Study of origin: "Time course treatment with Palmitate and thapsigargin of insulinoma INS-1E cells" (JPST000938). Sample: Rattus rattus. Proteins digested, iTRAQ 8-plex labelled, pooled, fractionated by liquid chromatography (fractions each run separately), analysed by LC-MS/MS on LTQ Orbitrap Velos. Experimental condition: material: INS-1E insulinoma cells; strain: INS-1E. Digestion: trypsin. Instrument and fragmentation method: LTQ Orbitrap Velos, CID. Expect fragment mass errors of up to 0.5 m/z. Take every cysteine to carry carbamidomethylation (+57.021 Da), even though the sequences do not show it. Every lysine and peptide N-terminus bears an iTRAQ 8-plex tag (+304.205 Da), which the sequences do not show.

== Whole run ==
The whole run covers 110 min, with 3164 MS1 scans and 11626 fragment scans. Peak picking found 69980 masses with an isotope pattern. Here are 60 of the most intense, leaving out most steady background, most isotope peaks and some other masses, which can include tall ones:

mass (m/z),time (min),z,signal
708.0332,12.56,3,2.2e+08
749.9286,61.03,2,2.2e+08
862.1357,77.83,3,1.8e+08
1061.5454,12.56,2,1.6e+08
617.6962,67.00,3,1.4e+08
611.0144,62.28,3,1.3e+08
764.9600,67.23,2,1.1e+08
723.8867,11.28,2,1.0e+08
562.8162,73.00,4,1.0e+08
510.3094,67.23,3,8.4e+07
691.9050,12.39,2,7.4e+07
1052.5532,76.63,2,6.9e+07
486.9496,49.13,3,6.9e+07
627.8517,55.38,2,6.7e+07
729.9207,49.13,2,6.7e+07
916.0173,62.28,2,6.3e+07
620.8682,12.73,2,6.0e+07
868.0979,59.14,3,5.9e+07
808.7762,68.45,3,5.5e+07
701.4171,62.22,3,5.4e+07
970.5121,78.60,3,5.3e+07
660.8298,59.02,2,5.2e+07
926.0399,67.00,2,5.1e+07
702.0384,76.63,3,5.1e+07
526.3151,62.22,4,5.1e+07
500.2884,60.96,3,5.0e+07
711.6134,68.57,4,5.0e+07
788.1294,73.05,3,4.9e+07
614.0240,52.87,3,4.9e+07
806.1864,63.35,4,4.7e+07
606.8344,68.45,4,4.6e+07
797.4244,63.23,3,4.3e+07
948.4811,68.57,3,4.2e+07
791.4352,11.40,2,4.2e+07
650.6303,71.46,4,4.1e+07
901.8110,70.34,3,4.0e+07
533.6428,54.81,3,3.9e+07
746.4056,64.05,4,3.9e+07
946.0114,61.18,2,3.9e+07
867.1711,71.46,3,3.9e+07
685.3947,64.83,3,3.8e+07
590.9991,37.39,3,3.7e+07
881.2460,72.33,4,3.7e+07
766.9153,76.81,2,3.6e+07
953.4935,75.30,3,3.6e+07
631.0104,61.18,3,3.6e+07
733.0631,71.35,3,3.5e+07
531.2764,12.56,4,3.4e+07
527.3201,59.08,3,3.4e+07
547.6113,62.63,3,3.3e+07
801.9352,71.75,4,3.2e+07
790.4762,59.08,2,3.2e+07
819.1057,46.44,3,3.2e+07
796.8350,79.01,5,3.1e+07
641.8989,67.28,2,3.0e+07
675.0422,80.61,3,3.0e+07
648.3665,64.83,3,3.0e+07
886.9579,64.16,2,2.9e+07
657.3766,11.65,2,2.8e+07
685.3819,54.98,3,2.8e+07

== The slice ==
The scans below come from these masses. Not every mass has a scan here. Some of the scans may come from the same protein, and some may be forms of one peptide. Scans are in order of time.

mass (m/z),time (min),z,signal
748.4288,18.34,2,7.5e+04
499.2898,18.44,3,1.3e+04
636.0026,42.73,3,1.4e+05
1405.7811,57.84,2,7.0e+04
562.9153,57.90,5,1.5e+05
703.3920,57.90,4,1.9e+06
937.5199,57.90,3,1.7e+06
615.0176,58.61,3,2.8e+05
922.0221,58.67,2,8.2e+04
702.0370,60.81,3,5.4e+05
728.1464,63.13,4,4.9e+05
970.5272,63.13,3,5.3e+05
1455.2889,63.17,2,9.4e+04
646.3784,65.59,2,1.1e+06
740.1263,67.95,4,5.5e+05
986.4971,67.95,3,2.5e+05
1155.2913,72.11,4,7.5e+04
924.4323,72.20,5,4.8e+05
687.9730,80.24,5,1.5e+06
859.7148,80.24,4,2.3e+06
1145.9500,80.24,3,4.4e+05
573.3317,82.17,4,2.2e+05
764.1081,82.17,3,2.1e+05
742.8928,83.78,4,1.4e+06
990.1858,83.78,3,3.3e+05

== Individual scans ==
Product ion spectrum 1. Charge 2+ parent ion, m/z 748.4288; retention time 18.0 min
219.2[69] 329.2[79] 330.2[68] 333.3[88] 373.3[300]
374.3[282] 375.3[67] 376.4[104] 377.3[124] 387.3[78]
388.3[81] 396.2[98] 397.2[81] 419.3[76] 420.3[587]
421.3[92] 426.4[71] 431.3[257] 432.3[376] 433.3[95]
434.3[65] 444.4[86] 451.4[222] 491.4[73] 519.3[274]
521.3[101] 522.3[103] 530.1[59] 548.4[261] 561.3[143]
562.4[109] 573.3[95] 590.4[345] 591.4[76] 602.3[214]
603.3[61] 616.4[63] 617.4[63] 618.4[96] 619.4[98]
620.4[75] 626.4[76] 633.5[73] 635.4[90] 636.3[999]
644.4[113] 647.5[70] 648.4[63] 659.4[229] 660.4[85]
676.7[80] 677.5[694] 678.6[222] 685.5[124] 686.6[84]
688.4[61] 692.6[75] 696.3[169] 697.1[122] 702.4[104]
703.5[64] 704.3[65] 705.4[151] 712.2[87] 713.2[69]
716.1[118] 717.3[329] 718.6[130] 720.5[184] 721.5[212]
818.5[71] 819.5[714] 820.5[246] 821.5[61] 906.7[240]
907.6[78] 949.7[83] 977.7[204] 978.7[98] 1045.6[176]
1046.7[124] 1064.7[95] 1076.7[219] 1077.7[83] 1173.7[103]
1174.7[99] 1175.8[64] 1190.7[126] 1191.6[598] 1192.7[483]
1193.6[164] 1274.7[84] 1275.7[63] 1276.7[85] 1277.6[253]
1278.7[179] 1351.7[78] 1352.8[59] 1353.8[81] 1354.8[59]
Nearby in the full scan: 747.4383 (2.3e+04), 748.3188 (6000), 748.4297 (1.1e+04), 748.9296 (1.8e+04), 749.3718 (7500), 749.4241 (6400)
Match: DVASAAPEK
Certainty: very high
Fragment assignments:
m/z 420.3: b1
m/z 421.3: b1 13C
m/z 451.4: y1
m/z 491.4: a2
m/z 519.3: b2
m/z 590.4: b3
m/z 591.4: b3 13C
m/z 659.4: b4-H2O
m/z 677.5: y3 or b4
m/z 720.5: a5
m/z 819.5: y5
m/z 820.5: y5 13C
m/z 906.7: y6
m/z 907.6: y6 13C
m/z 977.7: y7
m/z 978.7: y7 13C
m/z 1045.6: b8
m/z 1046.7: b8 13C
m/z 1076.7: y8
m/z 1077.7: y8 13C

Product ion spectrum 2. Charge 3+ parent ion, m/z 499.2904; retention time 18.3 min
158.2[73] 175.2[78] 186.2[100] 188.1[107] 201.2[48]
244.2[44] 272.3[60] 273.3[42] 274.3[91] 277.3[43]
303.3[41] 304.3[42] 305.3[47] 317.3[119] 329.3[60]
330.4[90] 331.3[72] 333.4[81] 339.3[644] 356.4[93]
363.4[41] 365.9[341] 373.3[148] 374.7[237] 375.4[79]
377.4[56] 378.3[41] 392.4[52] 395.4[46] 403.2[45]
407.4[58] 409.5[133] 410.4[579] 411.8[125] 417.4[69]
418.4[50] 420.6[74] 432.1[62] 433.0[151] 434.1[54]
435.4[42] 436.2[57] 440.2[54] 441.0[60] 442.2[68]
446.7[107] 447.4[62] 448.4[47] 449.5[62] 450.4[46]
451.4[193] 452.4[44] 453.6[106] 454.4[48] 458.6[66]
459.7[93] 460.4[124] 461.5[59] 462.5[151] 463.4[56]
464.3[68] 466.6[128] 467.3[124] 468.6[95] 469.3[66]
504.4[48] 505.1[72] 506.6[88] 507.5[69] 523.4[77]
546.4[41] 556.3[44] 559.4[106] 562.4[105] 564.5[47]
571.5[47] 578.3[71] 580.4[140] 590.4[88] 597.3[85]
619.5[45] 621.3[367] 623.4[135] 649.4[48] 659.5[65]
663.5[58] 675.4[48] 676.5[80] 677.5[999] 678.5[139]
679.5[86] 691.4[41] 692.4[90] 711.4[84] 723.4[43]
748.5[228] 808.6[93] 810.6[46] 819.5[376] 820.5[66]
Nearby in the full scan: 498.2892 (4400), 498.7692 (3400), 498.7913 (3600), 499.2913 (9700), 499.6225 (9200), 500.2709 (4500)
Match: DVASAAPEK
Certainty: very high
Fragment assignments:
m/z 339.3: b4++
m/z 365.9: b5-H2O++ or y4-H2O++
m/z 374.7: b5++ or y4++
m/z 410.4: b6++ or y5++
m/z 451.4: y1
m/z 452.4: y1 13C
m/z 562.4: a3 or y2-H2O
m/z 580.4: y2
m/z 590.4: b3
m/z 677.5: y3 or b4
m/z 748.5: y4 or b5
m/z 819.5: b6 or y5

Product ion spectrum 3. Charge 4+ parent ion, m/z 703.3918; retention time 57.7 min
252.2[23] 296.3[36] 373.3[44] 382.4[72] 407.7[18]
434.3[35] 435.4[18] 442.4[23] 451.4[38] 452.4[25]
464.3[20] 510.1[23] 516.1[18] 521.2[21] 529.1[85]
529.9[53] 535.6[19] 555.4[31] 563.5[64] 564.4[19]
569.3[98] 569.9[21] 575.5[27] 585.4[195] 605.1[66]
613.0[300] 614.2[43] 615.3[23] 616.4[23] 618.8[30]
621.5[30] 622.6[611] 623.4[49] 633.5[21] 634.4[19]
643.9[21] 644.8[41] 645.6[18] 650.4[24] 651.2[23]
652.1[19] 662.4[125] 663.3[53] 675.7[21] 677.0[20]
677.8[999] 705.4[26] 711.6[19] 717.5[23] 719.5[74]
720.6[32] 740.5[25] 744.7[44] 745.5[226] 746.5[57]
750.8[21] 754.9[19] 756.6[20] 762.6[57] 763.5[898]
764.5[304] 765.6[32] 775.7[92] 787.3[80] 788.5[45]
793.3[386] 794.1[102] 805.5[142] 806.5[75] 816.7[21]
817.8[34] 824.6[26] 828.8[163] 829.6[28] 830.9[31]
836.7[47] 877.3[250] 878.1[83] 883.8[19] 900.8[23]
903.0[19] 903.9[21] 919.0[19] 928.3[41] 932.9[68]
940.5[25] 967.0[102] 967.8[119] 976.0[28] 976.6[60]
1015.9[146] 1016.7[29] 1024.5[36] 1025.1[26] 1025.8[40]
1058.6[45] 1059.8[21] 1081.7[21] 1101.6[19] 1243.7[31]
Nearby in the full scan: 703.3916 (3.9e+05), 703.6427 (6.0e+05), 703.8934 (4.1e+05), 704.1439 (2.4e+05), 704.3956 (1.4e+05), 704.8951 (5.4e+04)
Match: EEVTPPTPAPEDPAQLKNLR
Certainty: very high
Fragment assignments:
m/z 434.3: b1
m/z 529.1: y11+++
m/z 585.4: y13+++
m/z 622.6: y8++
m/z 662.4: b3 or b10++
m/z 745.5: b4-H2O
m/z 746.5: b4-H2O 13C
m/z 763.5: b4
m/z 764.5: b4 13C
m/z 775.7: b12-H2O++
m/z 793.3: y11++ or y19+++
m/z 828.8: y12++
m/z 877.3: y13++
m/z 967.0: y15-H2O++
m/z 1015.9: y16-H2O++ or y16-NH3++
m/z 1243.7: y8

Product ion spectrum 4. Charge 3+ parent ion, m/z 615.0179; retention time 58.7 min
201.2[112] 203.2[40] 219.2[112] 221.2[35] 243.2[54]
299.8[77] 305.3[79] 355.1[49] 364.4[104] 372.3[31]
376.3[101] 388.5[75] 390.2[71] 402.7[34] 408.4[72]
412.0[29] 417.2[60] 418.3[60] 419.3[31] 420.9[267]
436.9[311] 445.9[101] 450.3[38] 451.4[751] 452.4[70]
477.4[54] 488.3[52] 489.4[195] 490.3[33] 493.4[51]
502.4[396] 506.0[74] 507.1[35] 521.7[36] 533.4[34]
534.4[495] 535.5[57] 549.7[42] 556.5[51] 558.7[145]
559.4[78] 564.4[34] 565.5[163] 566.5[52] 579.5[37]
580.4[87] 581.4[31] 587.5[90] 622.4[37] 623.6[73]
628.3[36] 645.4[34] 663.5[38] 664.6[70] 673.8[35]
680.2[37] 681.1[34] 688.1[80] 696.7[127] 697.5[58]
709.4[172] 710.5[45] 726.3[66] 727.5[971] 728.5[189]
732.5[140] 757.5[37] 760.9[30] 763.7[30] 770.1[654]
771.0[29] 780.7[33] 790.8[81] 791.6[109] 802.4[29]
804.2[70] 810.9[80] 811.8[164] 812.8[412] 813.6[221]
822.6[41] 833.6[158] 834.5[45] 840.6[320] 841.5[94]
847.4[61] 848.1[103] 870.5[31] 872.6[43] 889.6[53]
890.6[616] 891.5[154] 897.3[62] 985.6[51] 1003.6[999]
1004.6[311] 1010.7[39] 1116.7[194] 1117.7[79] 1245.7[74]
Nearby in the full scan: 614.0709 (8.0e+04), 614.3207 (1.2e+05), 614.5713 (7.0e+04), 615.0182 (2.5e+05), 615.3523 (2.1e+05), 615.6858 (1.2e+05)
Match: ALDQTGLLEM[+15.9949]K
Certainty: very high
Fragment assignments:
m/z 364.4: y3++
m/z 376.3: b1
m/z 420.9: y4++
m/z 436.9: b6-H2O++
m/z 445.9: b6++
m/z 451.4: y1
m/z 452.4: y1 13C
m/z 477.4: y5++
m/z 489.4: b2
m/z 490.3: b2 13C
m/z 502.4: b7++
m/z 506.0: y6++
m/z 556.5: y7++
m/z 558.7: b8++
m/z 580.4: y2-H2O
m/z 688.1: b10-H2O++
m/z 696.7: b10++
m/z 709.4: y3-H2O
m/z 727.5: y3
m/z 728.5: y3 13C
m/z 732.5: b4
m/z 822.6: y4-H2O
m/z 833.6: b5
m/z 834.5: b5 13C
m/z 840.6: y4
m/z 841.5: y4 13C
m/z 890.6: b6
m/z 891.5: b6 13C
m/z 985.6: b7-H2O
m/z 1003.6: b7
m/z 1004.6: b7 13C
m/z 1010.7: y6
m/z 1116.7: b8
m/z 1117.7: b8 13C
m/z 1245.7: b9

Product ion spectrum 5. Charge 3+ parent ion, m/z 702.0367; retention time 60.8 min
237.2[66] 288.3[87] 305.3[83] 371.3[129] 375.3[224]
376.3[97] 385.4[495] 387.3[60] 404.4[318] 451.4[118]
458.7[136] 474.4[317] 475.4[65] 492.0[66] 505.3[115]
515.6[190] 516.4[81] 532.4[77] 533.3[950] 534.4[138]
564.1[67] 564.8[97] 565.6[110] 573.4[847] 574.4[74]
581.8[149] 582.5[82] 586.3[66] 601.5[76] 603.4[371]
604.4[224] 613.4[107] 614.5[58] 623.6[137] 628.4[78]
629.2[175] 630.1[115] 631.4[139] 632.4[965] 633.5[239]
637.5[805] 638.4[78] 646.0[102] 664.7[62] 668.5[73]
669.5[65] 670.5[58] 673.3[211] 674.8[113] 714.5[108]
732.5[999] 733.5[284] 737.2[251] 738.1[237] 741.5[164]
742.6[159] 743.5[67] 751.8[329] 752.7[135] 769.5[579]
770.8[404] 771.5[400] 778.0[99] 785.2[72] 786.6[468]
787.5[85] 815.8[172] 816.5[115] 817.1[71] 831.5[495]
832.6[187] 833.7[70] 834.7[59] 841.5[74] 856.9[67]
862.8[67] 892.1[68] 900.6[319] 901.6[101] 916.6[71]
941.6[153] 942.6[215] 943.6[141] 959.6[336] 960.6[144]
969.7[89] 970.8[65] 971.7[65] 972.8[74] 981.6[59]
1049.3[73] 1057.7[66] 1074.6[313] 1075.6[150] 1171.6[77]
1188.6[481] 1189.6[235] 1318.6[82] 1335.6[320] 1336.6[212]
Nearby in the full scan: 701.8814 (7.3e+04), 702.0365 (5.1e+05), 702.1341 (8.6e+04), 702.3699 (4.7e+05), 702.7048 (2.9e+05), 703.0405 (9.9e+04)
Match: VEVHFNDQVEEVSIR
Certainty: very high
Fragment assignments:
m/z 288.3: y2
m/z 375.3: y3
m/z 385.4: b4++
m/z 404.4: b1
m/z 458.7: b5++
m/z 474.4: y4
m/z 475.4: y4 13C
m/z 505.3: a2
m/z 533.3: b2
m/z 534.4: b2 13C
m/z 573.4: b7++
m/z 603.4: y5
m/z 628.4: b8-H2O++
m/z 632.4: b3
m/z 633.5: b3 13C
m/z 637.5: b8++
m/z 668.5: y11++
m/z 732.5: y6
m/z 733.5: y6 13C
m/z 737.2: y12++
m/z 751.8: b10++
m/z 769.5: b4
m/z 786.6: y13++
m/z 831.5: y7
m/z 832.6: y7 13C
m/z 916.6: b5
m/z 941.6: y8-H2O
m/z 959.6: y8
m/z 960.6: y8 13C
m/z 1074.6: y9
m/z 1075.6: y9 13C
m/z 1171.6: y10-NH3
m/z 1188.6: y10
m/z 1189.6: y10 13C
m/z 1335.6: y11
m/z 1336.6: y11 13C

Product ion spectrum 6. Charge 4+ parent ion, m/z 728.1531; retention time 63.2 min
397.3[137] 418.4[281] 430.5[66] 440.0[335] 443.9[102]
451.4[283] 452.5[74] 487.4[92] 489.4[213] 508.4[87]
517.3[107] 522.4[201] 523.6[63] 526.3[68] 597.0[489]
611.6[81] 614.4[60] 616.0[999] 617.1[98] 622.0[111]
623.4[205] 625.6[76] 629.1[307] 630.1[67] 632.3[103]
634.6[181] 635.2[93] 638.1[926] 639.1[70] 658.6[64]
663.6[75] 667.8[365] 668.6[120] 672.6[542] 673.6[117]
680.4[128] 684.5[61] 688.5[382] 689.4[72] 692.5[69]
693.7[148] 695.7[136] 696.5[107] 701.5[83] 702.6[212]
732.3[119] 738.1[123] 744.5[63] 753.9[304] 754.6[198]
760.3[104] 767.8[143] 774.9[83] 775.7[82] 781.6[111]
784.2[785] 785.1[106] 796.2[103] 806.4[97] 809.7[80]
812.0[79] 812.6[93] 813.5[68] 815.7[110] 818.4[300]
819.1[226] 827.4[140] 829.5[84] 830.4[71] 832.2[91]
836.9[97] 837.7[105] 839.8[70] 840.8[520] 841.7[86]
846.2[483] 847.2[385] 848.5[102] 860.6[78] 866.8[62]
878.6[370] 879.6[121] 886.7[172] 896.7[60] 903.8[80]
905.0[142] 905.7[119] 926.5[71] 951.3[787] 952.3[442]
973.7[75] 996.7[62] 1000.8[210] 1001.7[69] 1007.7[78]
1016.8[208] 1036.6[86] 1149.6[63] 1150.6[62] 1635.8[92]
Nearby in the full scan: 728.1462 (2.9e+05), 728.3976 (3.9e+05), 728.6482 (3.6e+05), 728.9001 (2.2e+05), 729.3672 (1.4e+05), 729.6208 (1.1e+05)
Match: IAPSAAASQELYEPGLEPSATAK
Certainty: high
Fragment assignments:
m/z 418.4: b1
m/z 440.0: y6++
m/z 451.4: y1
m/z 452.5: y1 13C
m/z 489.4: b2
m/z 522.4: y2
m/z 616.0: b10++
m/z 623.4: y3
m/z 638.1: y10++
m/z 663.6: b11-H2O++
m/z 672.6: b11++
m/z 702.6: y11++
m/z 744.5: b5
m/z 753.9: b12++
m/z 774.9: y12-H2O++
m/z 781.6: y5
m/z 784.2: y12++
m/z 815.7: b6
m/z 818.4: b13++
m/z 840.8: y13++
m/z 860.6: y6-H2O
m/z 878.6: y6
m/z 879.6: y6 13C
m/z 886.7: b15-H2O++ or b7
m/z 905.0: y14++
m/z 973.7: b8
m/z 1016.8: b17++
m/z 1635.8: b13

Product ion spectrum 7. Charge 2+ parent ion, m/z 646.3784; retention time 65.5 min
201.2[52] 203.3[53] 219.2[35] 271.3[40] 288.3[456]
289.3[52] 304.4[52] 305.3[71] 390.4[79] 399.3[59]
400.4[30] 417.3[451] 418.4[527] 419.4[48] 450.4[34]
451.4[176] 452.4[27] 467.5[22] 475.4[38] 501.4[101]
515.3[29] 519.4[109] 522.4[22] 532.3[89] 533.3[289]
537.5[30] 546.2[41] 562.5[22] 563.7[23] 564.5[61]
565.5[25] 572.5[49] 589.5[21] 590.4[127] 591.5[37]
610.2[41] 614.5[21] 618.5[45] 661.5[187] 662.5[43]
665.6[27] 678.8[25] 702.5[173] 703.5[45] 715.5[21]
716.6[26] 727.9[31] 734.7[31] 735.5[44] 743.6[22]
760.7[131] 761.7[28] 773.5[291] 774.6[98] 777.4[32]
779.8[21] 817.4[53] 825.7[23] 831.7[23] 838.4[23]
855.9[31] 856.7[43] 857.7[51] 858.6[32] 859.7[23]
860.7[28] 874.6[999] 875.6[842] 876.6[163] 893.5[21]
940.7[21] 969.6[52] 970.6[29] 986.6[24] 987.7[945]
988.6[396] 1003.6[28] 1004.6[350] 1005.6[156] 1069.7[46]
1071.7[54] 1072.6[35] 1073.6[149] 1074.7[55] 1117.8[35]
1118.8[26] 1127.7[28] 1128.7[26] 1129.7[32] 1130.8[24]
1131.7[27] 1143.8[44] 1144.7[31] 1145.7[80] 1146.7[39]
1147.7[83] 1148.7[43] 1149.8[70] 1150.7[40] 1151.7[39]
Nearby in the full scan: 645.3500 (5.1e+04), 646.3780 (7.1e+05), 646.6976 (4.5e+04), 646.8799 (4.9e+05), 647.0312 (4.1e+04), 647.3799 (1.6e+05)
Match: LTAAVDELR
Certainty: very high
Fragment assignments:
m/z 288.3: y2
m/z 390.4: a1
m/z 399.3: y3-H2O
m/z 417.3: y3
m/z 418.4: b1
m/z 419.4: b1 13C
m/z 501.4: b2-H2O
m/z 515.3: y4-NH3
m/z 519.4: b2
m/z 532.3: y4
m/z 562.5: a3
m/z 572.5: b3-H2O
m/z 590.4: b3
m/z 591.5: b3 13C
m/z 661.5: b4
m/z 662.5: b4 13C
m/z 702.5: y6
m/z 703.5: y6 13C
m/z 760.7: b5
m/z 761.7: b5 13C
m/z 773.5: y7
m/z 774.6: y7 13C
m/z 874.6: y8
m/z 986.6: b7-H2O
m/z 1004.6: b7
m/z 1005.6: b7 13C
m/z 1117.8: b8
m/z 1118.8: b8 13C

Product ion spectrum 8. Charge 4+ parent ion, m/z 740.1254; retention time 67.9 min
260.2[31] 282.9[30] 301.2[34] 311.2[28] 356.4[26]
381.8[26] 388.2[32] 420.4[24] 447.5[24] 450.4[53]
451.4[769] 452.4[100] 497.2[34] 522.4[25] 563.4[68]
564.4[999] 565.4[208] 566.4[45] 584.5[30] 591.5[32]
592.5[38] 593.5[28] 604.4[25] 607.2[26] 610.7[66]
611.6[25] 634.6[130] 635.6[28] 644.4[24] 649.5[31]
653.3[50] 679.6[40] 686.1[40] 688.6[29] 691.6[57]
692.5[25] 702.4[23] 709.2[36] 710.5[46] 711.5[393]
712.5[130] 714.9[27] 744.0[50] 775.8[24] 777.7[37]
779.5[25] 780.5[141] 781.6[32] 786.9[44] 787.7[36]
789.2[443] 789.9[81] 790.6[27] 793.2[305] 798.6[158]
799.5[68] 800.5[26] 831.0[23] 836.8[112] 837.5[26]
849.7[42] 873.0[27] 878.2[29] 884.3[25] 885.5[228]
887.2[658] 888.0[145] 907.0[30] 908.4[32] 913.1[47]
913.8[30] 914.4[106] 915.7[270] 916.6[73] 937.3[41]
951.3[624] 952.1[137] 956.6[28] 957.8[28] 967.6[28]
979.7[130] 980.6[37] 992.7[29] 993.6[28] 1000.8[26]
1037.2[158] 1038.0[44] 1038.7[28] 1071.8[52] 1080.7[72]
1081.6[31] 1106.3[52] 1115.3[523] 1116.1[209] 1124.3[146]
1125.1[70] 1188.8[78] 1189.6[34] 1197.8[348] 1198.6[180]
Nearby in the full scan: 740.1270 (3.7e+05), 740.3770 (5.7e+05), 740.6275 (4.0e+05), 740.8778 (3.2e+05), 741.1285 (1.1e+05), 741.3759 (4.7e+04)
Match: NFTIPDHDNW[+31.9898]PVGAGDSSFIK
Certainty: high
Fragment assignments:
m/z 451.4: y1
m/z 452.4: y1 13C
m/z 564.4: y2
m/z 565.4: y2 13C
m/z 711.5: y3
m/z 712.5: y3 13C
m/z 780.5: b4
m/z 789.2: b10++
m/z 798.6: y4
m/z 799.5: y4 13C
m/z 837.5: b11++
m/z 885.5: y5
m/z 887.2: b12++
m/z 915.7: b13++
m/z 951.3: b14++
m/z 979.7: b15++
m/z 992.7: b6
m/z 1037.2: b16++
m/z 1115.3: b18-H2O++
m/z 1124.3: b18++
m/z 1197.8: b19++

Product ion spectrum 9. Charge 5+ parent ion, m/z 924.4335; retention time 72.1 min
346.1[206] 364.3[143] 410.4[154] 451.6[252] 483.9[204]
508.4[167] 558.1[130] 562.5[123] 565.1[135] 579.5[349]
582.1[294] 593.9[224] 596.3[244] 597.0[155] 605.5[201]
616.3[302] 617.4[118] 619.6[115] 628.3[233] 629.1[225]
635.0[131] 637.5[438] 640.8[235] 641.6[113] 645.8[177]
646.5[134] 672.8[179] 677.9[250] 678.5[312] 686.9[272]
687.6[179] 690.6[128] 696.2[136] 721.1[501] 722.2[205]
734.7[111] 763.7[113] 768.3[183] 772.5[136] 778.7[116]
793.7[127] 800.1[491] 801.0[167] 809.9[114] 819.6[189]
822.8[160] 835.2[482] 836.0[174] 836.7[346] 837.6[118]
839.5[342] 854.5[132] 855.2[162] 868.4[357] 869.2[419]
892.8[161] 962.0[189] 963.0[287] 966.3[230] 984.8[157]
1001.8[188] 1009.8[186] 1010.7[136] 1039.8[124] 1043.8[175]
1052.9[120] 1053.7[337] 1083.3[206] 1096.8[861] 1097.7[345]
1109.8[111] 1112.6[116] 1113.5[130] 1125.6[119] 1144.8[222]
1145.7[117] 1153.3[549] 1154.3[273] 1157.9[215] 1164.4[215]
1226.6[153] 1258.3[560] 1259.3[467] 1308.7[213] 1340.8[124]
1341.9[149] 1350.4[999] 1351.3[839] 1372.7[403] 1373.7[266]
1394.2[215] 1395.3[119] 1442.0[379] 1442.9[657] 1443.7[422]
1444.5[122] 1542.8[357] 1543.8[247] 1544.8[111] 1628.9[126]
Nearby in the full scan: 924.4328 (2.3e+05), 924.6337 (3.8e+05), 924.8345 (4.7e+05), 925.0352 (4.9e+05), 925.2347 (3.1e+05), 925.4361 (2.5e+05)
Match: RSAAEM[+15.9949]YGSVPEHPSPSPLLSSSFDLDYDFQRDYYDR
Certainty: very high
Fragment assignments:
m/z 410.4: b5++
m/z 483.9: b6++
m/z 508.4: y7++
m/z 593.9: b8++
m/z 616.3: y4
m/z 617.4: y4 13C
m/z 637.5: b9++
m/z 686.9: b10++
m/z 690.6: b4
m/z 721.1: y10++
m/z 800.1: b12++
m/z 819.6: b5
m/z 835.2: y12++
m/z 868.4: b13++ or y21+++
m/z 962.0: y24+++
m/z 966.3: b6 or y14++
m/z 1096.8: y17++
m/z 1112.6: b7-NH3
m/z 1153.3: y18++
m/z 1258.3: y20++
m/z 1350.4: y22++
m/z 1372.7: b10
m/z 1373.7: b10 13C
m/z 1442.0: y24++

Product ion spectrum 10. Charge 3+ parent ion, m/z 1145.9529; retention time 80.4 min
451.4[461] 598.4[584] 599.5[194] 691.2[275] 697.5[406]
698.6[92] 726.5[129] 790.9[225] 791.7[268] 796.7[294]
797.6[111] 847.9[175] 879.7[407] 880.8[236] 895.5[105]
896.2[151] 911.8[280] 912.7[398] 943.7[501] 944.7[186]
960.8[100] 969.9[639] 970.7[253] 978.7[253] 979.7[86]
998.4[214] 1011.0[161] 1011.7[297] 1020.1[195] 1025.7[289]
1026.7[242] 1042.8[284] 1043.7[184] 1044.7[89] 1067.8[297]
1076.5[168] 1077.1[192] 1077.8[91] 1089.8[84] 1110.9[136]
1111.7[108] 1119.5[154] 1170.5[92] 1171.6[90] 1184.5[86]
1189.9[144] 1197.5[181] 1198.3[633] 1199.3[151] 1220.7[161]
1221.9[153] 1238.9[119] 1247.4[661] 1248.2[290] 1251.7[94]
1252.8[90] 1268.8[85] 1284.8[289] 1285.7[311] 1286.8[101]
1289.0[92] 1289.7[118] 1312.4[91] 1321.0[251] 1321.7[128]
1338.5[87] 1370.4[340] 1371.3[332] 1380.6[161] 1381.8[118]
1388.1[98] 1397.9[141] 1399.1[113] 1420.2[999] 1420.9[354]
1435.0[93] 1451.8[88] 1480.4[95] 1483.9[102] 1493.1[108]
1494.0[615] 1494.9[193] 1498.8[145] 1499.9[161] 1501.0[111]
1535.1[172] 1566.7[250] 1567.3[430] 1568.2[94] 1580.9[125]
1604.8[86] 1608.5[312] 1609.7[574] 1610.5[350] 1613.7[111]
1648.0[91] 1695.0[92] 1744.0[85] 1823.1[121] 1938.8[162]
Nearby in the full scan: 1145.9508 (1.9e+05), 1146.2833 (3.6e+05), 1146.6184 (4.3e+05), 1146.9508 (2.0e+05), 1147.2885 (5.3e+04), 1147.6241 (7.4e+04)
Match: SSKNPEEAELEDTLNQVM[+15.9949]VVFK
Certainty: very high
Fragment assignments:
m/z 451.4: y1
m/z 598.4: y2
m/z 599.5: y2 13C
m/z 691.2: b7++
m/z 697.5: y3
m/z 698.6: y3 13C
m/z 726.5: b8++
m/z 796.7: y4
m/z 797.6: y4 13C
m/z 943.7: y5
m/z 944.7: y5 13C
m/z 969.9: b12++
m/z 1025.7: b4
m/z 1042.8: y6
m/z 1043.7: y6 13C
m/z 1247.4: b17++
m/z 1251.7: b6
m/z 1252.8: b6 13C
m/z 1284.8: y8
m/z 1321.0: b18++
m/z 1370.4: b19++
m/z 1397.9: y9
m/z 1420.2: b20++
m/z 1451.8: b8
m/z 1498.8: y10
m/z 1499.9: y10 13C
m/z 1580.9: b9
m/z 1823.1: b11

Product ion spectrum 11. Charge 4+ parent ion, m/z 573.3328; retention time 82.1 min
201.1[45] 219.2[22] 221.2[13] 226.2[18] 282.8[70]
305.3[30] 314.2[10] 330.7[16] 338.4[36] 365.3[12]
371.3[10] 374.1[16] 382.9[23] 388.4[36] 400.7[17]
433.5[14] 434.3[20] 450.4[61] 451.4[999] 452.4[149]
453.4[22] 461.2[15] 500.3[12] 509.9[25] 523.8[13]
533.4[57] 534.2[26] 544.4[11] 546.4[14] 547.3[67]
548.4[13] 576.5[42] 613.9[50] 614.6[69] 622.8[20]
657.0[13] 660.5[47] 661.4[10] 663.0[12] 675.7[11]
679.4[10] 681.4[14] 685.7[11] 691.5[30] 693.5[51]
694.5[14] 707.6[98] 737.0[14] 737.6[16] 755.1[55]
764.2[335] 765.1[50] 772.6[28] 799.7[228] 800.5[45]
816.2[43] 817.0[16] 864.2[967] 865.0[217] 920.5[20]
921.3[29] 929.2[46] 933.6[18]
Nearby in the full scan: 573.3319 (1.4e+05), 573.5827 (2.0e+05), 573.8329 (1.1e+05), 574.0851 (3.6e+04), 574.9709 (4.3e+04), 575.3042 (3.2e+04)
Match: ELISADLEHTLAELK
Certainty: very high
Fragment assignments:
m/z 282.8: y2++
m/z 382.9: y4++
m/z 451.4: y1
m/z 452.4: y1 13C
m/z 547.3: b2
m/z 548.4: b2 13C
m/z 660.5: b3
m/z 661.4: b3 13C
m/z 693.5: y3
m/z 694.5: y3 13C
m/z 707.6: b10++
m/z 764.2: b11++
m/z 772.6: y11++
m/z 799.7: b12++
m/z 816.2: y12++
m/z 864.2: b13++
m/z 929.2: y14++

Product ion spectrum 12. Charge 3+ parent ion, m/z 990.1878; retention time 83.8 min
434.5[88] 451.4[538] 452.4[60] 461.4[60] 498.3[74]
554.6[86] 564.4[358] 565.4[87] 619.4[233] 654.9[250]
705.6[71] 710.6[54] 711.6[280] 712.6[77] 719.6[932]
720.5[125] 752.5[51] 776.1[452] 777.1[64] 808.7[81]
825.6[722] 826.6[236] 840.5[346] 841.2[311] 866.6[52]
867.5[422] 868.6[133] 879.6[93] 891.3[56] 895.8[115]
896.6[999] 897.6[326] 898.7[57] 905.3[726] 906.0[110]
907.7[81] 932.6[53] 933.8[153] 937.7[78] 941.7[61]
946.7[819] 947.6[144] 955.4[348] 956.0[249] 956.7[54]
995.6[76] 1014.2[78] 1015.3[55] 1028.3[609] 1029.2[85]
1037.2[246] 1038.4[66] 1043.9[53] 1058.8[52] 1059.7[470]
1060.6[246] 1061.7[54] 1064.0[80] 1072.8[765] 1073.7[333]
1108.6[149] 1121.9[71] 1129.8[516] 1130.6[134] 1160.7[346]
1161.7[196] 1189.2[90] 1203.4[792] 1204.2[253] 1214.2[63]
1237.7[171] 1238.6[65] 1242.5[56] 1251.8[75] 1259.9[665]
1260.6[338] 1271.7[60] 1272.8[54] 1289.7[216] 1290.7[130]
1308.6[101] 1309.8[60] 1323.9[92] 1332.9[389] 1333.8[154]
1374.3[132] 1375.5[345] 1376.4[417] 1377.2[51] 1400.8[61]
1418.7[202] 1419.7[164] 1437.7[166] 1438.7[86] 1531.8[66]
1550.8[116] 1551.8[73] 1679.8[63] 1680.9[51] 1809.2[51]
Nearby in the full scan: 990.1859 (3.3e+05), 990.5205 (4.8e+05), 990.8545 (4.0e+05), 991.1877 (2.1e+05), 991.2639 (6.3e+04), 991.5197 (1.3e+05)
Match: RYQDQLEAEIEETYANFIK
Certainty: very high
Fragment assignments:
m/z 434.5: b4++
m/z 451.4: y1
m/z 452.4: y1 13C
m/z 461.4: b1
m/z 498.3: b5++
m/z 564.4: y2
m/z 565.4: y2 13C
m/z 619.4: b7++
m/z 654.9: b8++
m/z 711.6: y3
m/z 712.6: y3 13C
m/z 719.6: b9++
m/z 752.5: b3
m/z 776.1: b10++
m/z 825.6: y4
m/z 826.6: y4 13C
m/z 840.5: b11++
m/z 866.6: y12++
m/z 867.5: b4
m/z 868.6: b4 13C
m/z 879.6: y5-NH3
m/z 896.6: y5
m/z 897.6: y5 13C
m/z 905.3: b12++
m/z 946.7: b13-H2O++
m/z 955.4: b13++
m/z 995.6: b5
m/z 1028.3: b14-H2O++
m/z 1037.2: b14++
m/z 1059.7: y6
m/z 1060.6: y6 13C
m/z 1072.8: b15++
m/z 1108.6: b6
m/z 1129.8: b16++
m/z 1160.7: y7
m/z 1161.7: y7 13C
m/z 1203.4: b17++
m/z 1237.7: b7
m/z 1238.6: b7 13C
m/z 1259.9: b18++
m/z 1271.7: y8-H2O
m/z 1289.7: y8
m/z 1308.6: b8
m/z 1309.8: b8 13C
m/z 1400.8: y9-H2O
m/z 1418.7: y9
m/z 1419.7: y9 13C
m/z 1437.7: b9
m/z 1438.7: b9 13C
m/z 1531.8: y10
m/z 1550.8: b10
m/z 1551.8: b10 13C
m/z 1679.8: b11
m/z 1680.9: b11 13C

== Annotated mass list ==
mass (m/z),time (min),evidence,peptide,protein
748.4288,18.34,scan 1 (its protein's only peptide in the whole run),DVASAAPEK,Poldip2 (rests on one peptide)
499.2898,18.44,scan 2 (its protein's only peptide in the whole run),DVASAAPEK,Poldip2 (rests on one peptide)
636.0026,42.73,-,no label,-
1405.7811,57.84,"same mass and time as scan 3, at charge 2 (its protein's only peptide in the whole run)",EEVTPPTPAPEDPAQLKNLR,Mtdh (rests on one peptide)
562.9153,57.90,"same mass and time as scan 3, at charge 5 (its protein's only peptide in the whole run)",EEVTPPTPAPEDPAQLKNLR,Mtdh (rests on one peptide)
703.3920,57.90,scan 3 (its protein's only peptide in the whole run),EEVTPPTPAPEDPAQLKNLR,Mtdh (rests on one peptide)
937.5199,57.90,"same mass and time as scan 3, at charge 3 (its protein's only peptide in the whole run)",EEVTPPTPAPEDPAQLKNLR,Mtdh (rests on one peptide)
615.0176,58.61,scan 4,ALDQTGLLEM[+15.9949]K,Sec23b
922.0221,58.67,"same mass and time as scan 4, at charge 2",ALDQTGLLEM[+15.9949]K,Sec23b
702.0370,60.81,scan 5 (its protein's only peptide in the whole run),VEVHFNDQVEEVSIR,Tbcel (rests on one peptide)
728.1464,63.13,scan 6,IAPSAAASQELYEPGLEPSATAK,Syne1
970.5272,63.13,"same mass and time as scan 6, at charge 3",IAPSAAASQELYEPGLEPSATAK,Syne1
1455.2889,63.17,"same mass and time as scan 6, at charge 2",IAPSAAASQELYEPGLEPSATAK,Syne1
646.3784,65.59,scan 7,LTAAVDELR,Pecr
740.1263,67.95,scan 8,NFTIPDHDNW[+31.9898]PVGAGDSSFIK,Pecr
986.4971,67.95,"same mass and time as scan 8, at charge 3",NFTIPDHDNW[+31.9898]PVGAGDSSFIK,Pecr
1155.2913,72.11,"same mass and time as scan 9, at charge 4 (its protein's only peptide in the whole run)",RSAAEM[+15.9949]YGSVPEHPSPSPLLSSSFDLDYDFQRDYYDR,Hnrnpc (rests on one peptide)
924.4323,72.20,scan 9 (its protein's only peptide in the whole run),RSAAEM[+15.9949]YGSVPEHPSPSPLLSSSFDLDYDFQRDYYDR,Hnrnpc (rests on one peptide)
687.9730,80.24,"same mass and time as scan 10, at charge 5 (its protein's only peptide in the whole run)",SSKNPEEAELEDTLNQVM[+15.9949]VVFK,Cul1 (rests on one peptide)
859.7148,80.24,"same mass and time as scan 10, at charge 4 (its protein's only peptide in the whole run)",SSKNPEEAELEDTLNQVM[+15.9949]VVFK,Cul1 (rests on one peptide)
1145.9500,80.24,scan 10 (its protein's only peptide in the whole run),SSKNPEEAELEDTLNQVM[+15.9949]VVFK,Cul1 (rests on one peptide)
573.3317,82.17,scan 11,ELISADLEHTLAELK,Syne1
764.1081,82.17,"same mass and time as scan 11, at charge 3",ELISADLEHTLAELK,Syne1
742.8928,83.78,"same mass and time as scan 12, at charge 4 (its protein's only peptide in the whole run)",RYQDQLEAEIEETYANFIK,Atl2 (rests on one peptide)
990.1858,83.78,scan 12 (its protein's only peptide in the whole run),RYQDQLEAEIEETYANFIK,Atl2 (rests on one peptide)

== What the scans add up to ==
- Scans 6 and 11: 2 peptides of Spectrin repeat containing nuclear envelope protein 1 (Syne1, A0ABK0LEP2, Rattus norvegicus). These scans cover residues 4945-4959 and 5917-5939 of its 8820 residues.
- Scans 7 and 8: 2 peptides of Peroxisomal trans-2-enoyl-CoA reductase (Pecr, Q9WVK3, Rattus norvegicus). These scans cover residues 55-63 and 271-291 of its 303 residues.